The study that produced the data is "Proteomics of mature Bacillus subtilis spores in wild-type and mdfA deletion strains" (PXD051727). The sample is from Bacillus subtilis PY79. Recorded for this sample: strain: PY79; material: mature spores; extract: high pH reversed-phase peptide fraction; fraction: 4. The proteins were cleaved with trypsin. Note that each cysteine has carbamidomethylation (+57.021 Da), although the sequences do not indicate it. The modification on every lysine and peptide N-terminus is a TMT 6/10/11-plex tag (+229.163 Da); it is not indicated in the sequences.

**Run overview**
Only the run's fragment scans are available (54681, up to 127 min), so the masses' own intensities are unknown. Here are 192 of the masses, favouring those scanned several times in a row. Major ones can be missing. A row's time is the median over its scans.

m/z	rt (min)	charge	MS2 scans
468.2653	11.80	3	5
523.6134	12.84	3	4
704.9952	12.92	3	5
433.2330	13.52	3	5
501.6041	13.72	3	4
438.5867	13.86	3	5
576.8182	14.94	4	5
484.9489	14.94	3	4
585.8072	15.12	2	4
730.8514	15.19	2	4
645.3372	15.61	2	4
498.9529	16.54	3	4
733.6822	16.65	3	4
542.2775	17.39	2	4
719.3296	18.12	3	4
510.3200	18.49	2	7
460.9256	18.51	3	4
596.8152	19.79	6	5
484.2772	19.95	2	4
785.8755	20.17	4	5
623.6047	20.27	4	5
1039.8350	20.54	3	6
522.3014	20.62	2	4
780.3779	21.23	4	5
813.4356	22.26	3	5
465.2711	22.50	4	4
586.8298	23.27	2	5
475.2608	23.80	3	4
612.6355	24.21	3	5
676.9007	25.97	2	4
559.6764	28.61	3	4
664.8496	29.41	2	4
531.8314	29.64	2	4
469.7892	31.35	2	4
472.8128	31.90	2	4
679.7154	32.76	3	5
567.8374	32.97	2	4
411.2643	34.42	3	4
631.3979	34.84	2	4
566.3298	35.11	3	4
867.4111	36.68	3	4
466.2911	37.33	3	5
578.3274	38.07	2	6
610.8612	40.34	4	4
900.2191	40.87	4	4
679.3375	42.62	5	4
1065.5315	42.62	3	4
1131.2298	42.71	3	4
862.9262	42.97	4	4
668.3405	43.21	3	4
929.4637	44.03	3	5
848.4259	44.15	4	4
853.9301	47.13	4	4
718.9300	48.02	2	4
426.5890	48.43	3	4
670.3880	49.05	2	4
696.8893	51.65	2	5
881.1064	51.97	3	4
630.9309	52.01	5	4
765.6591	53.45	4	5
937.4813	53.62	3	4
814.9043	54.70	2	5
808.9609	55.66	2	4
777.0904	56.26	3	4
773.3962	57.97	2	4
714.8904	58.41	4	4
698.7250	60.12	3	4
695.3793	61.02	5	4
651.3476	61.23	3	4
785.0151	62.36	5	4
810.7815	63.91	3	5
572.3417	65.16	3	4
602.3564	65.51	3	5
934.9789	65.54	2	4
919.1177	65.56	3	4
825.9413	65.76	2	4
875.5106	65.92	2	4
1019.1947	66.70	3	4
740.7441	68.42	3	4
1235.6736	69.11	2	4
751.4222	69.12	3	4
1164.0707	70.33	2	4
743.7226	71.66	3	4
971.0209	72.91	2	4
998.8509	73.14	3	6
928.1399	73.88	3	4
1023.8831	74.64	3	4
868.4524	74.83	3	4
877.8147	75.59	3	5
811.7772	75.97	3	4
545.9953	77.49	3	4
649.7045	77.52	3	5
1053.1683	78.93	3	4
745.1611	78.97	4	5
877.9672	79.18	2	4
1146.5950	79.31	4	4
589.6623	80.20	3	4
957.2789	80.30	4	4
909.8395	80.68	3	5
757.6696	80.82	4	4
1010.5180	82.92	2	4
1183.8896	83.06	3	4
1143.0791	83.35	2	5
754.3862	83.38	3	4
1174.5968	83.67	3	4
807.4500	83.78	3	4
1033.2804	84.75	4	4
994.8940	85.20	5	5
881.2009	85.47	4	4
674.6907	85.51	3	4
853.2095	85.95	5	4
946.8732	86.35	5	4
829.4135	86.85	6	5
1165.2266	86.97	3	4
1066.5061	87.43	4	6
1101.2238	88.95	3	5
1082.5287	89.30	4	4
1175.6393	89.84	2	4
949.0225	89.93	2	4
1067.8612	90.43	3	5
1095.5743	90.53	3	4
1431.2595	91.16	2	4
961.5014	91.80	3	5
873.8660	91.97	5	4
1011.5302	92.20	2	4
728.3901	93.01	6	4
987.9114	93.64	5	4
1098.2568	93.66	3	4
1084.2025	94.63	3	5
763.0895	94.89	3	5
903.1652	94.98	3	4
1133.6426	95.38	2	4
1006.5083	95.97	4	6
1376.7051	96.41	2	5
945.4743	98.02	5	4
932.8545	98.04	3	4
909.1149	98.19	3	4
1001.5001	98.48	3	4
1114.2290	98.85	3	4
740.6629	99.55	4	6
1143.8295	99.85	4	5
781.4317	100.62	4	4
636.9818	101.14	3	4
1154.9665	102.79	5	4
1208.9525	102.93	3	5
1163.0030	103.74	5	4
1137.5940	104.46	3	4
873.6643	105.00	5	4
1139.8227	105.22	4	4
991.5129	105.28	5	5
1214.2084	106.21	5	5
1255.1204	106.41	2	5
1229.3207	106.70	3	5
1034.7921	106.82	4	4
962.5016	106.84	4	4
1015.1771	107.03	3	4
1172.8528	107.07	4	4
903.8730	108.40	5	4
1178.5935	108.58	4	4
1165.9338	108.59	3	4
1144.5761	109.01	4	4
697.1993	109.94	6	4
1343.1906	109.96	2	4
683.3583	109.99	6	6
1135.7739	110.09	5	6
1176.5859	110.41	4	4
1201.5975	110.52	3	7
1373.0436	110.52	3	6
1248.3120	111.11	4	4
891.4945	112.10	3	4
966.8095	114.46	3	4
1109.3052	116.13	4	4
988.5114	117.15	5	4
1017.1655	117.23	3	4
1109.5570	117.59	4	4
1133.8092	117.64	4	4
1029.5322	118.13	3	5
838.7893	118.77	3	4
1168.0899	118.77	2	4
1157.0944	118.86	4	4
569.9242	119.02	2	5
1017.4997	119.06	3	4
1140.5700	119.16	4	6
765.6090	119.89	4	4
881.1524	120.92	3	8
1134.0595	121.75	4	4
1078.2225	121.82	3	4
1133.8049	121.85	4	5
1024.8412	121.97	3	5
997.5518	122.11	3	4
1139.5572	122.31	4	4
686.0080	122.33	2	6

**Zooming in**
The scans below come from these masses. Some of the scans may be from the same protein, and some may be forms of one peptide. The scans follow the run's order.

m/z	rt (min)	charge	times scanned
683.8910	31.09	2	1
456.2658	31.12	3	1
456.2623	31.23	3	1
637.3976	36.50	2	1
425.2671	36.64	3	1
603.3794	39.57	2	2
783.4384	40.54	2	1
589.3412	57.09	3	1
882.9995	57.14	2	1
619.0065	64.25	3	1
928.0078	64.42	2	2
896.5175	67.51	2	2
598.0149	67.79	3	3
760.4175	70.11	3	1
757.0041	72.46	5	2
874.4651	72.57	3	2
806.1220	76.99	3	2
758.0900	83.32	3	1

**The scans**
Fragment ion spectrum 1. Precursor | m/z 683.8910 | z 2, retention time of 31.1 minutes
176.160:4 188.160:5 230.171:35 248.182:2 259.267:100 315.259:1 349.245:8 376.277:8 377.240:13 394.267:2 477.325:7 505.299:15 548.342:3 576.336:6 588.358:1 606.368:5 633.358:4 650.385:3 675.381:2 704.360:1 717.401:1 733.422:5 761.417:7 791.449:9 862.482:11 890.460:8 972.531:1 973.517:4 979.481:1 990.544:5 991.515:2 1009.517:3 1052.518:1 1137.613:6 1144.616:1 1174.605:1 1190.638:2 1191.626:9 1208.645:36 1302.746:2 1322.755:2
Proposed sequence: FQAGQETK (prob. 99%)
Source protein: Glycine--tRNA ligase beta subunit (glyS, P54381)
Peaks accounted for:
intact tag: 230.171
a1: 349.245
y1: 376.277
b1: 377.240
y2: 477.325
b2: 505.299
a3: 548.342
b3: 576.336
y3-H2O: 588.358
y3: 606.368
b4: 633.358
p-NH3²⁺: 675.381
y4-NH3: 717.401
a5: 733.422
b5: 761.417
y5: 791.449
y6: 862.482
b6: 890.460
y7-H2O: 972.531
y7-NH3: 973.517
y7: 990.544
b7: 991.515

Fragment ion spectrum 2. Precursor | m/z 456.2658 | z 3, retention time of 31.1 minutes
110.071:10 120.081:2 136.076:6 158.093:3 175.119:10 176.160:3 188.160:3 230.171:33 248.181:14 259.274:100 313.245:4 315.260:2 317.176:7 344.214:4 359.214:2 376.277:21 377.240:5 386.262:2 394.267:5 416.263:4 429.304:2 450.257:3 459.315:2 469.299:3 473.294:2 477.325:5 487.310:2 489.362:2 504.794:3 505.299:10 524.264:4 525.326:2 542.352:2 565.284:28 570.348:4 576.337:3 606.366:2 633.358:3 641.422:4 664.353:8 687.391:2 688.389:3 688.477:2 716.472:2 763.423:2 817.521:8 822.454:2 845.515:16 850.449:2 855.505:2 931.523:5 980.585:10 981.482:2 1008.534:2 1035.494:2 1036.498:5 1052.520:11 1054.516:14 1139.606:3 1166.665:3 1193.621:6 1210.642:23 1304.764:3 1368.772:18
The same neutral mass as scan 1, in a different charge state and at about the same time. The peaks in common include that scan's b1, b2, b3, b4, y1, y2 and y3.
Proposed sequence: FQAGQETK (prob. 90%)
Source protein: Glycine--tRNA ligase beta subunit (glyS, P54381)
Peaks accounted for:
immonium F: 120.081
intact tag: 230.171
y1: 376.277
b1: 377.240
p-H2O³⁺: 450.257
y2-H2O: 459.315
y2: 477.325
b2: 505.299
b3: 576.337
y3: 606.366
b4: 633.358

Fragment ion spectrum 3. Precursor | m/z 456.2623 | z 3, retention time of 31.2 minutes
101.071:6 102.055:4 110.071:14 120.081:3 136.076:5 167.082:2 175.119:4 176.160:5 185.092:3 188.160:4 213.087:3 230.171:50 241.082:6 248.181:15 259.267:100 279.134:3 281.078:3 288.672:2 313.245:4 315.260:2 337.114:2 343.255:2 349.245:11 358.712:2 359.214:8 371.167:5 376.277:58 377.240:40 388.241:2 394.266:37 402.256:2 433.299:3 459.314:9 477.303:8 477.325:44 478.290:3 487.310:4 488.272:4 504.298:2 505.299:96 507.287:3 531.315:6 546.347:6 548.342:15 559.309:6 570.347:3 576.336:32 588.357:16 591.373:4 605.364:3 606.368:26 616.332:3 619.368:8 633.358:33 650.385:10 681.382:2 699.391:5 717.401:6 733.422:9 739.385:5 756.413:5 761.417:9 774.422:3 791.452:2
Same neutral mass as scan 1, in a different charge state and at about the same time. Shared peaks include that scan's b2, b3, b4, b5, y1, y2, y3 and y5.
Proposed sequence: FQAGQETK (prob. 99%)
Source protein: Glycine--tRNA ligase beta subunit (glyS, P54381)
Peaks accounted for:
immonium Q: 101.071
immonium E: 102.055
immonium F: 120.081
intact tag: 230.171
a1: 349.245
y4-H2O²⁺: 358.712
y1: 376.277
b1: 377.240
y2-H2O: 459.314
a2: 477.303
y2: 477.325
b2-NH3: 488.272
b2: 505.299
a3: 548.342
b3-NH3: 559.309
b3: 576.336
y3-H2O: 588.357
a4: 605.364
y3: 606.368
b4-NH3: 616.332
b4: 633.358
y4-NH3: 717.401
a5: 733.422
b5: 761.417
y5-NH3: 774.422
y5: 791.452

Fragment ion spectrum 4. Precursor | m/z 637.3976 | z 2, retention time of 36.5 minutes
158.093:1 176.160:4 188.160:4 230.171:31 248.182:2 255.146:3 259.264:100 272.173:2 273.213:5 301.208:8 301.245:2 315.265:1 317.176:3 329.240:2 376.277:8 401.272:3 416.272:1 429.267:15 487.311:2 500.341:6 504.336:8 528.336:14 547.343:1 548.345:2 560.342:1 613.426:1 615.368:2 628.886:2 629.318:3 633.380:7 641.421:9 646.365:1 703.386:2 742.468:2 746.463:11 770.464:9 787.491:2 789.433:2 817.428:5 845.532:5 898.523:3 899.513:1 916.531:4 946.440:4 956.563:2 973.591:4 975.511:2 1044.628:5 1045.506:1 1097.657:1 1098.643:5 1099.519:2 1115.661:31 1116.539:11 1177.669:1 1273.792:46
Proposed sequence: AQVLEQK (prob. 99%)
Source protein: Glycine--tRNA ligase beta subunit (glyS, P54381)
Peaks accounted for:
intact tag: 230.171
a1: 273.213
b1: 301.208
y1: 376.277
a2: 401.272
b2: 429.267
y2-NH3: 487.311
a3: 500.341
y2: 504.336
b3: 528.336
a4: 613.426
y3-H2O: 615.368
p-NH3²⁺: 628.886
y3: 633.380
b4: 641.421
a5: 742.468
y4: 746.463
b5: 770.464
y5: 845.532
b6: 898.523
y6-NH3: 956.563
y6: 973.591
p: 1273.792
Likely co-fragmented peptide: VSTEGNWPR/2 at m/z 637.84, with y2 272.173, b2 416.272, y5 629.318, b4 646.365, b5 703.386, b6 817.428, y8 946.440

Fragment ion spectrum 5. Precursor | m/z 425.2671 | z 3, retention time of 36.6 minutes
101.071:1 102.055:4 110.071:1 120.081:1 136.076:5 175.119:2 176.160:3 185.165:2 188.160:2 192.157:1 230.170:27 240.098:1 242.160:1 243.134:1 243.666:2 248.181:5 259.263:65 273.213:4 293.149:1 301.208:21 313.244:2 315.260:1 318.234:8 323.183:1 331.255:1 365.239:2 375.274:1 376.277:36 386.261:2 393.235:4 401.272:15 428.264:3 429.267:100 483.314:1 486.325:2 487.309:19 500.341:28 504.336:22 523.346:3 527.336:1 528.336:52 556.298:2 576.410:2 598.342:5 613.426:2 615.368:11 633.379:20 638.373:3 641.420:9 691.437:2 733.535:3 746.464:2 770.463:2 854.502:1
Same neutral mass as scan 4, in a different charge state and at about the same time. The peaks in common include that scan's b2, b3, b4, b5, y1, y2, y3 and y4.
Proposed sequence: AQVLEQK (prob. 99%)
Source protein: Glycine--tRNA ligase beta subunit (glyS, P54381)
Peaks accounted for:
immonium Q: 101.071
immonium E: 102.055
intact tag: 230.170
int. LE: 243.134
a1: 273.213
b1: 301.208
y1: 376.277
a2: 401.272
b2: 429.267
y2-H2O: 486.325
y2-NH3: 487.309
a3: 500.341
y2: 504.336
b3: 528.336
a4: 613.426
y3-H2O: 615.368
y3: 633.379
b4: 641.420
y4: 746.464
b5: 770.463

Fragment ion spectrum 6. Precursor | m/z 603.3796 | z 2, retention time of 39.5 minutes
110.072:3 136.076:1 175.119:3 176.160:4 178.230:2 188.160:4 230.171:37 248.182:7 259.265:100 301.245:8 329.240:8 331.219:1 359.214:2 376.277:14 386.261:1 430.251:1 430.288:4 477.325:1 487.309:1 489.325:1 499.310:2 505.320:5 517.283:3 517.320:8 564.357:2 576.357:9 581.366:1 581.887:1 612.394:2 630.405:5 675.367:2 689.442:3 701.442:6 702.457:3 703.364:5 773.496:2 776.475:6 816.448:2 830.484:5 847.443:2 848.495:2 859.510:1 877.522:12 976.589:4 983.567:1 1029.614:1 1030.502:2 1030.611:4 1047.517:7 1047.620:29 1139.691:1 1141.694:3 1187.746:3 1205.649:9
Proposed sequence: VTSIAEK (prob. 99%)
Source protein: Glycine--tRNA ligase beta subunit (glyS, P54381) (or a close relative)
Peaks accounted for:
intact tag: 230.171
a1: 301.245
b1: 329.240
y1: 376.277
b2: 430.288
y2-H2O: 487.309
a3: 489.325
b3-H2O: 499.310
y2: 505.320
b3: 517.320
y3: 576.357
b4-H2O: 612.394
b4: 630.405
y4: 689.442
b5: 701.442
y5: 776.475
b6: 830.484
y6-H2O: 859.510
y6: 877.522

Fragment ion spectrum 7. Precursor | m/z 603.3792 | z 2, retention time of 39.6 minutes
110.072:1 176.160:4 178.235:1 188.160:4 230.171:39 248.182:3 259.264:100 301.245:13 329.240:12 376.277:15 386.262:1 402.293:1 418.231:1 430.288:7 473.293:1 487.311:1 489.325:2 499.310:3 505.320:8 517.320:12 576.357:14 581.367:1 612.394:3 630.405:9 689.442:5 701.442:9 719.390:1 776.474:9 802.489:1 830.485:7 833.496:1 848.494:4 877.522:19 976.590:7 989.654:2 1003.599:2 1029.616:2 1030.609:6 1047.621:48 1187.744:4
The same precursor as scan 6 and at about the same time. Recurring here: that scan's b5, b6, y1, y2, y3, y4, y5 and y6.
Proposed sequence: VTSIAEK (prob. 99%)
Source protein: Glycine--tRNA ligase beta subunit (glyS, P54381) (or a close relative)
Peaks accounted for:
intact tag: 230.171
a1: 301.245
b1: 329.240
y1: 376.277
a2: 402.293
b2: 430.288
y2-H2O: 487.311
a3: 489.325
b3-H2O: 499.310
y2: 505.320
b3: 517.320
y3: 576.357
b4-H2O: 612.394
b4: 630.405
y4: 689.442
b5: 701.442
y5: 776.474
a6: 802.489
b6: 830.485
y6: 877.522

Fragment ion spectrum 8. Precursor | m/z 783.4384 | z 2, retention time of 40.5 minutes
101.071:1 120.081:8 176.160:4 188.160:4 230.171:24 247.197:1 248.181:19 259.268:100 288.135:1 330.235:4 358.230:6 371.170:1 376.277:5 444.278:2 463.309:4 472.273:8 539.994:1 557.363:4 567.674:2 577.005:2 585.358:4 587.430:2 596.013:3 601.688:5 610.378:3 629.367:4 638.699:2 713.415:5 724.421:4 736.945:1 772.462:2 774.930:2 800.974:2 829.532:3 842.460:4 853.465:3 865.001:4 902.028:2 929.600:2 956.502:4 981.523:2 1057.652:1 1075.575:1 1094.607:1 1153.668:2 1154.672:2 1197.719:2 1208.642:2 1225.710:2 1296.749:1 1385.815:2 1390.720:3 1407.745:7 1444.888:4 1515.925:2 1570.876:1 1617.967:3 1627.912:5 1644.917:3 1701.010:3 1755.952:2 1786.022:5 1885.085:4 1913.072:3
Proposed sequence: QNLQENFSK (prob. 99%)
Source protein: Glycine--tRNA ligase beta subunit (glyS, P54381)
Peaks accounted for:
immonium Q: 101.071
immonium F: 120.081
intact tag: 230.171
a1: 330.235
b1: 358.230
y1: 376.277
a2: 444.278
y2: 463.309
b2: 472.273
a3: 557.363
b3: 585.358
y3: 610.378
b4: 713.415
y4: 724.421
p-NH3²⁺: 774.930
b5: 842.460
y5: 853.465
b6: 956.502
y6: 981.523
y7: 1094.607
y8: 1208.642

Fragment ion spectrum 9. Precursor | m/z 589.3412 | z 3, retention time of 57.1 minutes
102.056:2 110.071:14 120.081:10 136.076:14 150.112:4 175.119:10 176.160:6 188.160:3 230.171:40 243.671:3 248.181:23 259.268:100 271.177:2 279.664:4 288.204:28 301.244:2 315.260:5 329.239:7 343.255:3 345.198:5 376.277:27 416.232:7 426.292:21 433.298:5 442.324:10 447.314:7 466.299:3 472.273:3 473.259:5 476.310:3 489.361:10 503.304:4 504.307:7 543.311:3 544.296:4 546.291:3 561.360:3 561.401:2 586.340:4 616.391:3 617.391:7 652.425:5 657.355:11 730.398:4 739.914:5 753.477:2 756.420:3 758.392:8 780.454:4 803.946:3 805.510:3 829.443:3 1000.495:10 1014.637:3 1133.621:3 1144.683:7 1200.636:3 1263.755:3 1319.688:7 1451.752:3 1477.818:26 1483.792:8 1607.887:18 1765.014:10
Proposed sequence: GQGANVEDLYIK with an M+1 precursor (prob. 90%)
Source protein: Glycine--tRNA ligase beta subunit (glyS, P54381)
Peaks accounted for:
immonium E: 102.056
immonium Y: 136.076
intact tag: 230.171
y1: 376.277
b3: 472.273
y2: 489.361
b4: 543.311
y3: 652.425
b5: 657.355
y11²⁺: 739.914
b6: 756.420
b8: 1000.495

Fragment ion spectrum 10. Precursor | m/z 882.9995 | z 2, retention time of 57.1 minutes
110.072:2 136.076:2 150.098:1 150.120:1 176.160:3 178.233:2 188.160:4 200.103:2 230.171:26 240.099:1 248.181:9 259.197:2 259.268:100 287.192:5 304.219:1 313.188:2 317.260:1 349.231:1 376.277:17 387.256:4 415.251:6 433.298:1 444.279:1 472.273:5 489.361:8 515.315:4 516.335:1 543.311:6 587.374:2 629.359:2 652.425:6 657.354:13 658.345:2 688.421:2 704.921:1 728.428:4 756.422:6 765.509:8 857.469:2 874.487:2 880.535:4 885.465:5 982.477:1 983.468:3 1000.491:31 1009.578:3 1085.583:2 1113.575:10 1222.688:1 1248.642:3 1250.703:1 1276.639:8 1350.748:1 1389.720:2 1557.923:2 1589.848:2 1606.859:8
Proposed sequence: GQGANVEDLYIK (prob. 99%)
Source protein: Glycine--tRNA ligase beta subunit (glyS, P54381)
Peaks accounted for:
immonium Y: 136.076
intact tag: 230.171
a1: 259.197
b1: 287.192
y1: 376.277
a2: 387.256
b2: 415.251
a3: 444.279
b3: 472.273
y2: 489.361
a4: 515.315
b4: 543.311
a5: 629.359
y3: 652.425
b5: 657.354
a6: 728.428
b6: 756.422
y4: 765.509
a7: 857.469
p-NH3²⁺: 874.487
y5: 880.535
b7: 885.465
b8-H2O: 982.477
b8-NH3: 983.468
b8: 1000.491
y6: 1009.578
a9: 1085.583
b9: 1113.575
y8: 1222.688
a10: 1248.642
b10: 1276.639
y10: 1350.748
b11: 1389.720

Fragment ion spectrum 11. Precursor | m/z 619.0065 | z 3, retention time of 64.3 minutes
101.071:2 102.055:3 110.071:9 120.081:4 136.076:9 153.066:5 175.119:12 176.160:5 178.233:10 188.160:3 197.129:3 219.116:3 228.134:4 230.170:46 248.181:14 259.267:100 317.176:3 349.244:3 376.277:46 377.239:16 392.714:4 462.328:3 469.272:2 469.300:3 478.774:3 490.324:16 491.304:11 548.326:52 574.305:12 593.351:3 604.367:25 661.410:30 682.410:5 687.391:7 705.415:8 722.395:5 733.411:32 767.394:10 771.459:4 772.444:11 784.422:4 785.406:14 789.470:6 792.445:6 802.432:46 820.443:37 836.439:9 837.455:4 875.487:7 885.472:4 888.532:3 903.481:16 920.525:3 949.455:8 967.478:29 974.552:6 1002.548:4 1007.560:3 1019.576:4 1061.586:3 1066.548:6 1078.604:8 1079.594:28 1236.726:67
Proposed sequence: FLNESM[Oxidation]VQLGDK (prob. 99%)
Source protein: Glycine--tRNA ligase beta subunit (glyS, P54381)
Peaks accounted for:
immonium Q: 101.071
immonium E: 102.055
immonium F: 120.081
int. LN: 228.134
intact tag: 230.170
a1: 349.244
y1: 376.277
b1: 377.239
a2: 462.328
b2: 490.324
y2: 491.304
y3: 548.326
b3: 604.367
y4: 661.410
a4: 705.415
b4: 733.411
y5-H2O: 771.459
y5-NH3: 772.444
y5: 789.470
a5: 792.445
b5-H2O: 802.432
b5: 820.443
y6: 888.532
b6-CH4SO: 903.481
b6: 967.478
b7-CH4SO: 1002.548
b7: 1066.548

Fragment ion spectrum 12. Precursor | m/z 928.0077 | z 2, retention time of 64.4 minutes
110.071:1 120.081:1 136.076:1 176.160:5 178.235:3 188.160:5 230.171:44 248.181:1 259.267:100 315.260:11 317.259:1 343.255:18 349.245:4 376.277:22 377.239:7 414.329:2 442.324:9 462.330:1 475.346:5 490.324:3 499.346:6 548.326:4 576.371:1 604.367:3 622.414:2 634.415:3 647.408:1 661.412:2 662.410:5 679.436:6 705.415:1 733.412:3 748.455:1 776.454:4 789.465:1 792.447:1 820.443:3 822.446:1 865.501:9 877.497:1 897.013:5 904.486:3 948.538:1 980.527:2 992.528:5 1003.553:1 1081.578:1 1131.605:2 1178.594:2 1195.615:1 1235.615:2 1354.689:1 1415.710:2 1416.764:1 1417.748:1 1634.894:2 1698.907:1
Same neutral mass as scan 11, in a different charge state and at about the same time. The peaks in common include scan 11's b2, b3, b4, b5, y1, y3, y4 and y5.
Proposed sequence: FLNESM[Oxidation]VQLGDK (prob. 99%)
Source protein: Glycine--tRNA ligase beta subunit (glyS, P54381)
Peaks accounted for:
immonium F: 120.081
intact tag: 230.171
a1: 349.245
y1: 376.277
b1: 377.239
a2: 462.330
b2: 490.324
y3: 548.326
a3: 576.371
b3: 604.367
y4: 661.412
a4: 705.415
b4: 733.412
y5: 789.465
a5: 792.447
b5: 820.443
Likely co-fragmented peptide: LVGYNTDGEGFVK/2 at m/z 929.01, with b2 442.324, y2 475.346, b3 499.346, y3 622.414, b4 662.410, y4 679.436, b5 776.454, y6 865.501, b6 877.497, y7 980.527, b7 992.528, y8 1081.578, b9 1178.594, y9 1195.615, b10 1235.615, y11 1415.710

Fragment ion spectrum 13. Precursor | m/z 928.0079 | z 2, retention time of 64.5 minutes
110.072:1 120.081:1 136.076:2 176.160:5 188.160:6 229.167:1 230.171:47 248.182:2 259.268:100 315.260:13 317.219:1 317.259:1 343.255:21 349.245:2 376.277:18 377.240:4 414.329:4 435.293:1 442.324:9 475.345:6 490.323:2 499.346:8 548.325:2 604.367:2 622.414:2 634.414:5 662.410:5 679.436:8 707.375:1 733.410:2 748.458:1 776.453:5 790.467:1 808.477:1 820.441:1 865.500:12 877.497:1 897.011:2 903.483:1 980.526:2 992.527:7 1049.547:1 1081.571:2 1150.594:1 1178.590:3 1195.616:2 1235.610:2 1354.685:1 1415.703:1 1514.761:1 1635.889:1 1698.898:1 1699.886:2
Same precursor as scan 12 and at about the same time. The peaks in common include that scan's b1, b2, b3, b4, b5, y1 and y3.
Proposed sequence: FLNESM[Oxidation]VQLGDK (prob. 90%)
Source protein: Glycine--tRNA ligase beta subunit (glyS, P54381)
Peaks accounted for:
immonium F: 120.081
intact tag: 230.171
a1: 349.245
y1: 376.277
b1: 377.240
b2: 490.323
y3: 548.325
b3: 604.367
b4: 733.410
b5: 820.441
b6-CH4SO: 903.483
Likely co-fragmented peptide: LVGYNTDGEGFVK/2 at m/z 929.01, with b2 442.324, y2 475.345, b3 499.346, y3 622.414, b4 662.410, y4 679.436, b5 776.453, y5 808.477, y6 865.500, b6 877.497, y7 980.526, b7 992.527, b8 1049.547, y8 1081.571, b9 1178.590, y9 1195.616, b10 1235.610, y11 1415.703

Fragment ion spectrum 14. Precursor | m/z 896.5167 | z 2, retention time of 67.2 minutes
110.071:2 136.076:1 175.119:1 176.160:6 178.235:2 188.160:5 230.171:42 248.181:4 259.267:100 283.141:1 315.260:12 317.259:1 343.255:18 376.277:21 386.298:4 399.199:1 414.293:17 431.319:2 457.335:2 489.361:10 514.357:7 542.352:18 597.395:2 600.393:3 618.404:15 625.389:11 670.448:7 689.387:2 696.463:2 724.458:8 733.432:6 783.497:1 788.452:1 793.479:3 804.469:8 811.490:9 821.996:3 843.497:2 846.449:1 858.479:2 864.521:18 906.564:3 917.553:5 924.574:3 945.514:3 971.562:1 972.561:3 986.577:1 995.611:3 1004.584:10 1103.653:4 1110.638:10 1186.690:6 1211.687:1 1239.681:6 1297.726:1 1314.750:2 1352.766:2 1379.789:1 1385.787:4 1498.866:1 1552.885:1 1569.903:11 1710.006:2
Proposed sequence: LAQM[Oxidation]VSLADEIK (prob. 99%)
Source protein: Glycine--tRNA ligase beta subunit (glyS, P54381)
Peaks accounted for:
intact tag: 230.171
a1: 315.260
b1: 343.255
y1: 376.277
a2: 386.298
b2: 414.293
y2: 489.361
a3: 514.357
b3: 542.352
y3-H2O: 600.393
y3: 618.404
b4-CH4SO: 625.389
b4: 689.387
b5-CH4SO: 724.458
y4: 733.432
b5: 788.452
y5: 804.469
b6-CH4SO: 811.490
p-CH4SO²⁺: 864.521
y6: 917.553
b7-CH4SO: 924.574
y7-H2O: 986.577
b8-CH4SO: 995.611
y7: 1004.584
y8: 1103.653
b9-CH4SO: 1110.638
y9-CH4SO: 1186.690
b10-CH4SO: 1239.681
y10-CH4SO: 1314.750
b11-CH4SO: 1352.766
y11-CH4SO: 1385.787

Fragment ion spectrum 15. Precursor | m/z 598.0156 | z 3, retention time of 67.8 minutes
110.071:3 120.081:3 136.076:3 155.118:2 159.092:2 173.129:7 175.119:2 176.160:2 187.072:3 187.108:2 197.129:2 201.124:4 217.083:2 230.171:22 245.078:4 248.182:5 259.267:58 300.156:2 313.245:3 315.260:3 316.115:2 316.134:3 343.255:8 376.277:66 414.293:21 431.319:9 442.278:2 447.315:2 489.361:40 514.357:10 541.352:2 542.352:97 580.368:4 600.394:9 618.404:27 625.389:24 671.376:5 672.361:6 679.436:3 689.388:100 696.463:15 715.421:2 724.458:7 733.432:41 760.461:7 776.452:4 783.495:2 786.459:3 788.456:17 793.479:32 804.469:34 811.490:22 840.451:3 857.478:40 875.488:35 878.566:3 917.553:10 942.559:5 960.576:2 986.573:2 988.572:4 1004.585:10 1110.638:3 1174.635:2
Same neutral mass as scan 14, in a different charge state. Shared peaks include that scan's b5, y1, y2, y3, y4, y5, y6 and y7.
Proposed sequence: LAQM[Oxidation]VSLADEIK (prob. 99%)
Source protein: Glycine--tRNA ligase beta subunit (glyS, P54381)
Peaks accounted for:
int. SL-CO: 173.129
int. AD: 187.072
int. VS: 187.108
int. SL: 201.124
int. DE-CO: 217.083
intact tag: 230.171
int. DE: 245.078
int. LAD: 300.156
a1: 315.260
int. ADE: 316.115
b1: 343.255
y1: 376.277
b2: 414.293
y2: 489.361
a3: 514.357
b3: 542.352
y3-H2O: 600.394
y3: 618.404
b4-CH4SO: 625.389
b4-H2O: 671.376
b4-NH3: 672.361
b4: 689.388
y4-H2O: 715.421
b5-CH4SO: 724.458
y4: 733.432
a5: 760.461
y5-H2O: 786.459
b5: 788.456
y5: 804.469
b6-CH4SO: 811.490
b6-H2O: 857.478
b6: 875.488
y6: 917.553
a7: 960.576
y7-H2O: 986.573
b7: 988.572
y7: 1004.585
b9-CH4SO: 1110.638
b9: 1174.635

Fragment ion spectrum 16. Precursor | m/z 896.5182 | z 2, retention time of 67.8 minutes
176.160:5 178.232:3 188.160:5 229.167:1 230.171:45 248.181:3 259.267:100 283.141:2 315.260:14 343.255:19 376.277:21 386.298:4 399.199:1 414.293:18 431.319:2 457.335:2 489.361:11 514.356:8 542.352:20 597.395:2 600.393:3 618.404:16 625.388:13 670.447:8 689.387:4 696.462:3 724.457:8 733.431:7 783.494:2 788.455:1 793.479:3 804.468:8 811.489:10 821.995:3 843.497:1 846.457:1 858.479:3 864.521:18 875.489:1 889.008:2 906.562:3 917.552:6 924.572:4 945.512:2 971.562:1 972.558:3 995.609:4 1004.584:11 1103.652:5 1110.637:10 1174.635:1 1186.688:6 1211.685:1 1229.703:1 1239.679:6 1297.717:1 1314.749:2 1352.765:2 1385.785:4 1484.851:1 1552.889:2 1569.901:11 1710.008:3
Same precursor as scan 14. The peaks in common include that scan's y1, y2, y3, y4, y5, y6, y7 and y8.
Proposed sequence: LAQM[Oxidation]VSLADEIK (prob. 99%)
Source protein: Glycine--tRNA ligase beta subunit (glyS, P54381)
Peaks accounted for:
intact tag: 230.171
a1: 315.260
b1: 343.255
y1: 376.277
a2: 386.298
b2: 414.293
y2: 489.361
a3: 514.356
b3: 542.352
y3-H2O: 600.393
y3: 618.404
b4-CH4SO: 625.388
b4: 689.387
b5-CH4SO: 724.457
y4: 733.431
b5: 788.455
y5: 804.468
b6-CH4SO: 811.489
p-CH4SO²⁺: 864.521
b6: 875.489
y6: 917.552
b7-CH4SO: 924.572
b8-CH4SO: 995.609
y7: 1004.584
y8: 1103.652
b9-CH4SO: 1110.637
b9: 1174.635
y9-CH4SO: 1186.688
b10-CH4SO: 1239.679
y10-CH4SO: 1314.749
b11-CH4SO: 1352.765
y11-CH4SO: 1385.785

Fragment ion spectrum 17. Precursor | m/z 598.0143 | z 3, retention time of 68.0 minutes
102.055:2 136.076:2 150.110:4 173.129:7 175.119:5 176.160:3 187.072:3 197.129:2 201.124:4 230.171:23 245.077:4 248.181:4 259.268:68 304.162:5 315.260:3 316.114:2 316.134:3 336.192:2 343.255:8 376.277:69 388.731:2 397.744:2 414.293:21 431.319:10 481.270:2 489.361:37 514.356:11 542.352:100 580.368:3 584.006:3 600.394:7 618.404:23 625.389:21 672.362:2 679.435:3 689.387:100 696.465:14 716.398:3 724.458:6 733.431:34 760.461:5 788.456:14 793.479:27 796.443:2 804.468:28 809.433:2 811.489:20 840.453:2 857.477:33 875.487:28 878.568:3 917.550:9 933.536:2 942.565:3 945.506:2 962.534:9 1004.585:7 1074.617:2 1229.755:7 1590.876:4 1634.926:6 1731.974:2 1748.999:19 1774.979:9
The same neutral mass as scan 16, at another charge and at about the same time. The peaks in common include scan 16's b6, y1, y2, y3, y4, y5, y6 and y7.
Proposed sequence: LAQM[Oxidation]VSLADEIK (prob. 99%)
Source protein: Glycine--tRNA ligase beta subunit (glyS, P54381)
Peaks accounted for:
immonium E: 102.055
int. SL-CO: 173.129
int. AD: 187.072
int. SL: 201.124
intact tag: 230.171
int. DE: 245.077
a1: 315.260
int. ADE: 316.114
b1: 343.255
y1: 376.277
b2: 414.293
y2: 489.361
a3: 514.356
b3: 542.352
y3-H2O: 600.394
y3: 618.404
b4-CH4SO: 625.389
b4-NH3: 672.362
b4: 689.387
y4-NH3: 716.398
b5-CH4SO: 724.458
y4: 733.431
a5: 760.461
b5: 788.456
y5: 804.468
b6-CH4SO: 811.489
b6-H2O: 857.477
b6: 875.487
y6: 917.550
y7: 1004.585

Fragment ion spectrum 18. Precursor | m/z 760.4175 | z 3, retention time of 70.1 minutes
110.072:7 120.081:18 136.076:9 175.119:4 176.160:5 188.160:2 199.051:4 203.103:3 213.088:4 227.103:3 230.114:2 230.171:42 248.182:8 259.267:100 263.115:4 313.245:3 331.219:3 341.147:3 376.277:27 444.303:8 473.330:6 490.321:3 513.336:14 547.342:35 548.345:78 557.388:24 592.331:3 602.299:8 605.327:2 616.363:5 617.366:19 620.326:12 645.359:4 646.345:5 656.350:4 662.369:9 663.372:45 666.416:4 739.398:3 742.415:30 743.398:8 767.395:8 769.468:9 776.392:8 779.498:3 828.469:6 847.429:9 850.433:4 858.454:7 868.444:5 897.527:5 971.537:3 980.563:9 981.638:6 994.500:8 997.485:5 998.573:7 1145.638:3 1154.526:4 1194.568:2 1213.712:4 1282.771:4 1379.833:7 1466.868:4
Proposed sequence: TILPDQTFYITEDHK (prob. 99%)
Source protein: Anti-sigma-V factor RsiV (rsiV, O05403)
Peaks accounted for:
immonium H: 110.072
immonium F: 120.081
immonium Y: 136.076
intact tag: 230.171
b1: 331.219
int. PDQ: 341.147
y1: 376.277
b2: 444.303
y2: 513.336
b3: 557.388
y4-H2O: 739.398
b5: 769.468
y5: 858.454
b6: 897.527
y6: 971.537
b7-H2O: 980.563
b7: 998.573
b8: 1145.638
Likely co-fragmented peptide: FNEFTEQCFAGNSLTER/3 at m/z 760.36, with y1 175.119, y5 605.327, b3 620.326, b4 767.395, y7 776.392, y8 847.429, b5 868.444, y9 994.500, b6 997.485, y10 1154.526

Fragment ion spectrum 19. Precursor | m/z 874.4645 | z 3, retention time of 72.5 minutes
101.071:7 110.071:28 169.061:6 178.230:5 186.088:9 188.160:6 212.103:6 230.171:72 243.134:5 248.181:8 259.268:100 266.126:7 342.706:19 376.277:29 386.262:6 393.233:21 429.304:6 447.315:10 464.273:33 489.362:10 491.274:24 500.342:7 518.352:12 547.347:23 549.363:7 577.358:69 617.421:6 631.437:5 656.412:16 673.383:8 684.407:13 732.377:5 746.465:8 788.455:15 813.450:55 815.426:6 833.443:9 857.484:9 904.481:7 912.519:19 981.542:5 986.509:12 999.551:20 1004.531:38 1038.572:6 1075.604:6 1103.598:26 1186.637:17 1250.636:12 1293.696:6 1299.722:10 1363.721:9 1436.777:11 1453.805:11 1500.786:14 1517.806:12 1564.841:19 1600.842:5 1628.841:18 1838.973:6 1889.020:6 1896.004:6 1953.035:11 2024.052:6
Proposed sequence: FLGHEVSIESPSAYEEQLK (prob. 99%)
Source protein: Glycine--tRNA ligase beta subunit (glyS, P54381)
Peaks accounted for:
immonium Q: 101.071
immonium H: 110.071
intact tag: 230.171
b4²⁺: 342.706
y1: 376.277
y2: 489.362
b7-H2O²⁺: 491.274
b3: 547.347
y3: 617.421
a4: 656.412
b4: 684.407
y4: 746.465
b5: 813.450
b6: 912.519
b7-H2O: 981.542
b7: 999.551
y6: 1038.572
y9: 1293.696

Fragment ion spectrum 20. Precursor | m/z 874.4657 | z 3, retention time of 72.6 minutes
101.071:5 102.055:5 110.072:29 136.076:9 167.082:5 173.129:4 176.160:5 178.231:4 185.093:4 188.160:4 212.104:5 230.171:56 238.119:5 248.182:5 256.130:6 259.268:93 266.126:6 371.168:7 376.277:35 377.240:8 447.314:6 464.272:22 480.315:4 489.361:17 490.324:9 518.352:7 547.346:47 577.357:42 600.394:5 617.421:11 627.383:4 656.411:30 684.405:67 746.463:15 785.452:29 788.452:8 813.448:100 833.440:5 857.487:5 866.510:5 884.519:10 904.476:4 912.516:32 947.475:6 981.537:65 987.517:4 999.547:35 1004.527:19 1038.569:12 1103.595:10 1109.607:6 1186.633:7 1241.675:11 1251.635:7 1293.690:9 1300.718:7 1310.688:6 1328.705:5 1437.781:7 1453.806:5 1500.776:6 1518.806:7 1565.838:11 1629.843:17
Same precursor as scan 19 and at about the same time. Shared peaks include scan 19's b6, b7, y1, y2, y3, y4, y6 and y9.
Proposed sequence: FLGHEVSIESPSAYEEQLK (prob. 99%)
Source protein: Glycine--tRNA ligase beta subunit (glyS, P54381)
Peaks accounted for:
immonium Q: 101.071
immonium E: 102.055
immonium H: 110.072
immonium Y: 136.076
int. SP-H2O: 167.082
int. SP: 185.093
intact tag: 230.171
int. PSA-H2O: 238.119
int. PSA: 256.130
y1: 376.277
b1: 377.240
y2: 489.361
b2: 490.324
b3: 547.346
y3-NH3: 600.394
y3: 617.421
a4: 656.411
b4: 684.405
y4: 746.463
a5: 785.452
b5: 813.448
a6: 884.519
b6: 912.516
b7-H2O: 981.537
b7: 999.547
y6: 1038.569
y7: 1109.607
b9: 1241.675
y9: 1293.690
a10: 1300.718
b10-H2O: 1310.688
b10: 1328.705

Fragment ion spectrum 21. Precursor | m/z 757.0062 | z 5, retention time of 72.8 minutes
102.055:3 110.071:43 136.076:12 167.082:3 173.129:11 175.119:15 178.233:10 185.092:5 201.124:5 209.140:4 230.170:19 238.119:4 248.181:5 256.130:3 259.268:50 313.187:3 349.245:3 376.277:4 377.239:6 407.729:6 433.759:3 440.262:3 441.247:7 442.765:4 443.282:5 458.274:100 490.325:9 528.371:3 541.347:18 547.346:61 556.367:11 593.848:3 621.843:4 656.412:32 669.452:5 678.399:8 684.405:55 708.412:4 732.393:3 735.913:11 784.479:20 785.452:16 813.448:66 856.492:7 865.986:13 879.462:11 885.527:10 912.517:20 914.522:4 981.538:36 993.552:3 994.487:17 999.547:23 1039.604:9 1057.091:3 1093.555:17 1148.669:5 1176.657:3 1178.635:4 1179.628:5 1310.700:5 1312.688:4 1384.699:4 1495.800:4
Compared with scan 20, the neutral mass is about 1159.62 Da heavier. The peaks in common include that scan's b1, b2, b3, b4, b5, b6 and b7.
Proposed sequence: FLGHEVSIESPSAYEEQLKGQHVIADPSVR (prob. 90%)
Source protein: Glycine--tRNA ligase beta subunit (glyS, P54381)
Peaks accounted for:
immonium E: 102.055
immonium H: 110.071
immonium Y: 136.076
int. SP-H2O: 167.082
int. SI-CO: 173.129
y1: 175.119
int. SP: 185.092
int. SI: 201.124
intact tag: 230.170
int. PSA-H2O: 238.119
int. PSA: 256.130
a1: 349.245
b1: 377.239
y4-H2O: 440.262
y4-NH3: 441.247
y4: 458.274
b2: 490.325
int. LKG: 528.371
b3: 547.346
a4: 656.412
b4: 684.405
a5: 785.452
b5: 813.448
y8: 856.492
b6: 912.517
b7-H2O: 981.538
y9: 993.552
b7: 999.547
y11: 1178.635
b10-H2O: 1310.700

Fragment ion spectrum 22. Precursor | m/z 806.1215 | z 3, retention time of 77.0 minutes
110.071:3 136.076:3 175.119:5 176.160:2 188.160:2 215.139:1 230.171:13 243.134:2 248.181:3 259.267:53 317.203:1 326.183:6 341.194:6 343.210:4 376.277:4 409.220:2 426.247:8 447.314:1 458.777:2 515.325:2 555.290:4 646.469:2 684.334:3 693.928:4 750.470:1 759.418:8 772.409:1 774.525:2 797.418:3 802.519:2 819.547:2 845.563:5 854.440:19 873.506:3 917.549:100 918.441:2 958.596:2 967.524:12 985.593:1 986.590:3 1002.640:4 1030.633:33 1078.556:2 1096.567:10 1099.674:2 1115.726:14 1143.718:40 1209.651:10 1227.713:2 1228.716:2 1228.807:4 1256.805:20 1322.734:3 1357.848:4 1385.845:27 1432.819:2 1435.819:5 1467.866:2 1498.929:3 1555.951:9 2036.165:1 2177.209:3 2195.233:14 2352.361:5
Proposed sequence: SKQDLLLEIGLEEM[Oxidation]PAR (prob. 99%)
Source protein: Glycine--tRNA ligase beta subunit (glyS, P54381)
Peaks accounted for:
y1: 175.119
int. LE-CO: 215.139
intact tag: 230.171
int. LE: 243.134
b1: 317.203
y3-NH3: 326.183
y3: 343.210
y4-CH4SO: 426.247
y5-CH4SO: 555.290
a2: 646.469
y6-CH4SO: 684.334
a3: 774.525
y7-CH4SO: 797.418
b3: 802.519
y8-CH4SO: 854.440
b4: 917.549
y8: 918.441
y9-CH4SO: 967.524
a5: 1002.640
b5: 1030.633
y10-CH4SO: 1096.567
a6: 1115.726
b6: 1143.718
y11-CH4SO: 1209.651
a7: 1228.807
b7: 1256.805
y12-CH4SO: 1322.734
a8: 1357.848
b8: 1385.845
y13-CH4SO: 1435.819
b9: 1498.929
b10: 1555.951
y16-CH4SO: 2036.165

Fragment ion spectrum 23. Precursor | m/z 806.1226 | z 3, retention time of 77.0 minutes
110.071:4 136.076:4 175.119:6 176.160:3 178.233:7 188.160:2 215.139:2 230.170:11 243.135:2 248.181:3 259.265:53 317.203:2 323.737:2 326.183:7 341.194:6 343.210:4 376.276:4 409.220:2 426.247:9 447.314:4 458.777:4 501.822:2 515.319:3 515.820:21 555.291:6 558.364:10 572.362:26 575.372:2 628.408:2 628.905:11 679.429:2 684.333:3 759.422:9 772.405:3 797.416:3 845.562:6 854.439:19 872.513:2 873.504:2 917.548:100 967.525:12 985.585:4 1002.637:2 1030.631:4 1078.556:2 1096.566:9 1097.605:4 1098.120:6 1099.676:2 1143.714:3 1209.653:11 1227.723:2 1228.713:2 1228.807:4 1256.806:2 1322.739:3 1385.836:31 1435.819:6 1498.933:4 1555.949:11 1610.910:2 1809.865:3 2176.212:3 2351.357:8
The same precursor as scan 22 and at about the same time. The peaks in common include scan 22's b5, b6, b7, b8, b9, b10, y1 and y3.
Proposed sequence: SKQDLLLEIGLEEM[Oxidation]PAR (prob. 99%)
Source protein: Glycine--tRNA ligase beta subunit (glyS, P54381)
Peaks accounted for:
y1: 175.119
int. LE-CO: 215.139
intact tag: 230.170
int. LE: 243.135
b1: 317.203
y3-NH3: 326.183
y3: 343.210
y4-CH4SO: 426.247
b5²⁺: 515.820
y5-CH4SO: 555.291
b6²⁺: 572.362
b7²⁺: 628.905
y6-CH4SO: 684.333
y7-CH4SO: 797.416
y8-CH4SO: 854.439
b4: 917.548
y9-CH4SO: 967.525
a5: 1002.637
b5: 1030.631
y10-CH4SO: 1096.566
b6: 1143.714
y11-CH4SO: 1209.653
a7: 1228.807
b7: 1256.806
y12-CH4SO: 1322.739
b8: 1385.836
y13-CH4SO: 1435.819
b9: 1498.933
b10: 1555.949

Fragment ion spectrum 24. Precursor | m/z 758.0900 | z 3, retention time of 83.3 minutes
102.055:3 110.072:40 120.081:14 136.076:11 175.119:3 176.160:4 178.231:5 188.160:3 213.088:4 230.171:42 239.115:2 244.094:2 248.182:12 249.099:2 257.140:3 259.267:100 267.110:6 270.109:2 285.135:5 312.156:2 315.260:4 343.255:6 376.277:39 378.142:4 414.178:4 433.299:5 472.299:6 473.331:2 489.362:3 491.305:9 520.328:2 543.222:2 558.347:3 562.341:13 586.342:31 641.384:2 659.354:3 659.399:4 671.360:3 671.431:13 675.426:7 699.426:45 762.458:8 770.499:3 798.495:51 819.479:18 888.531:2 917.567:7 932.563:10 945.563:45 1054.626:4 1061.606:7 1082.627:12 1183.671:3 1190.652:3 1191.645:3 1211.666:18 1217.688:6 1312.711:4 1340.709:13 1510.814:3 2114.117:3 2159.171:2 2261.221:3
Proposed sequence: LENIVFHEELGSLADK (prob. 99%)
Source protein: Glycine--tRNA ligase beta subunit (glyS, P54381)
Peaks accounted for:
immonium E: 102.055
immonium H: 110.072
immonium F: 120.081
intact tag: 230.171
int. HE-CO: 239.115
int. EN: 244.094
int. HE-H2O: 249.099
int. FH-CO: 257.140
int. HE: 267.110
int. FH: 285.135
a1: 315.260
b1: 343.255
y1: 376.277
int. FHE: 414.178
b2: 472.299
y2: 491.305
int. FHEE: 543.222
a3: 558.347
y3: 562.341
b3: 586.342
a4: 671.431
y4: 675.426
b4: 699.426
y5: 762.458
a5: 770.499
b5: 798.495
y6: 819.479
a6: 917.567
y7: 932.563
b6: 945.563
a7: 1054.626
y8: 1061.606
b7: 1082.627
a8: 1183.671
y9: 1190.652
y9+i: 1191.645
b8: 1211.666
a9: 1312.711
b9: 1340.709
b11: 1510.814

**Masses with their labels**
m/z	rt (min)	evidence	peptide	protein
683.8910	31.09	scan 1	FQAGQETK	glyS
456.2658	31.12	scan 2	FQAGQETK	glyS
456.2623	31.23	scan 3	FQAGQETK	glyS
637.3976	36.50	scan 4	AQVLEQK	glyS
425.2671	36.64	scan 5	AQVLEQK	glyS
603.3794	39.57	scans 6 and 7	VTSIAEK	glyS (or a close relative)
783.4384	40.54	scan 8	QNLQENFSK	glyS
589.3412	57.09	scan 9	GQGANVEDLYIK with an M+1 precursor	glyS
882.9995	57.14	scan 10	GQGANVEDLYIK	glyS
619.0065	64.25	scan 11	FLNESM[Oxidation]VQLGDK	glyS
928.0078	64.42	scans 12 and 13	FLNESM[Oxidation]VQLGDK	glyS
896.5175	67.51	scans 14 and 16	LAQM[Oxidation]VSLADEIK	glyS
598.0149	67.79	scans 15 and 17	LAQM[Oxidation]VSLADEIK	glyS
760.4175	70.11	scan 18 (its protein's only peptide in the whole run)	TILPDQTFYITEDHK	rsiV (rests on one peptide)
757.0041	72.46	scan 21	FLGHEVSIESPSAYEEQLKGQHVIADPSVR	glyS
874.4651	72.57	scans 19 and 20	FLGHEVSIESPSAYEEQLK	glyS
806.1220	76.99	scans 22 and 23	SKQDLLLEIGLEEM[Oxidation]PAR	glyS
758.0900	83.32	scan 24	LENIVFHEELGSLADK	glyS

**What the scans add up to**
- Scans 1, 2, 3, 4, 5, 6, 7, 8, 9, 10, 11, 12, 13, 14, 15, 16, 17, 19, 20, 21, 22, 23 and 24: 11 peptides of Glycine--tRNA ligase beta subunit (glyS, P54381). These scans cover residues 2-30, 97-108, 121-128, 190-219, 346-361, 365-371, 555-561, 611-619 and 657-668 of its 679 residues. 1 of the peptides could also come from a close relative.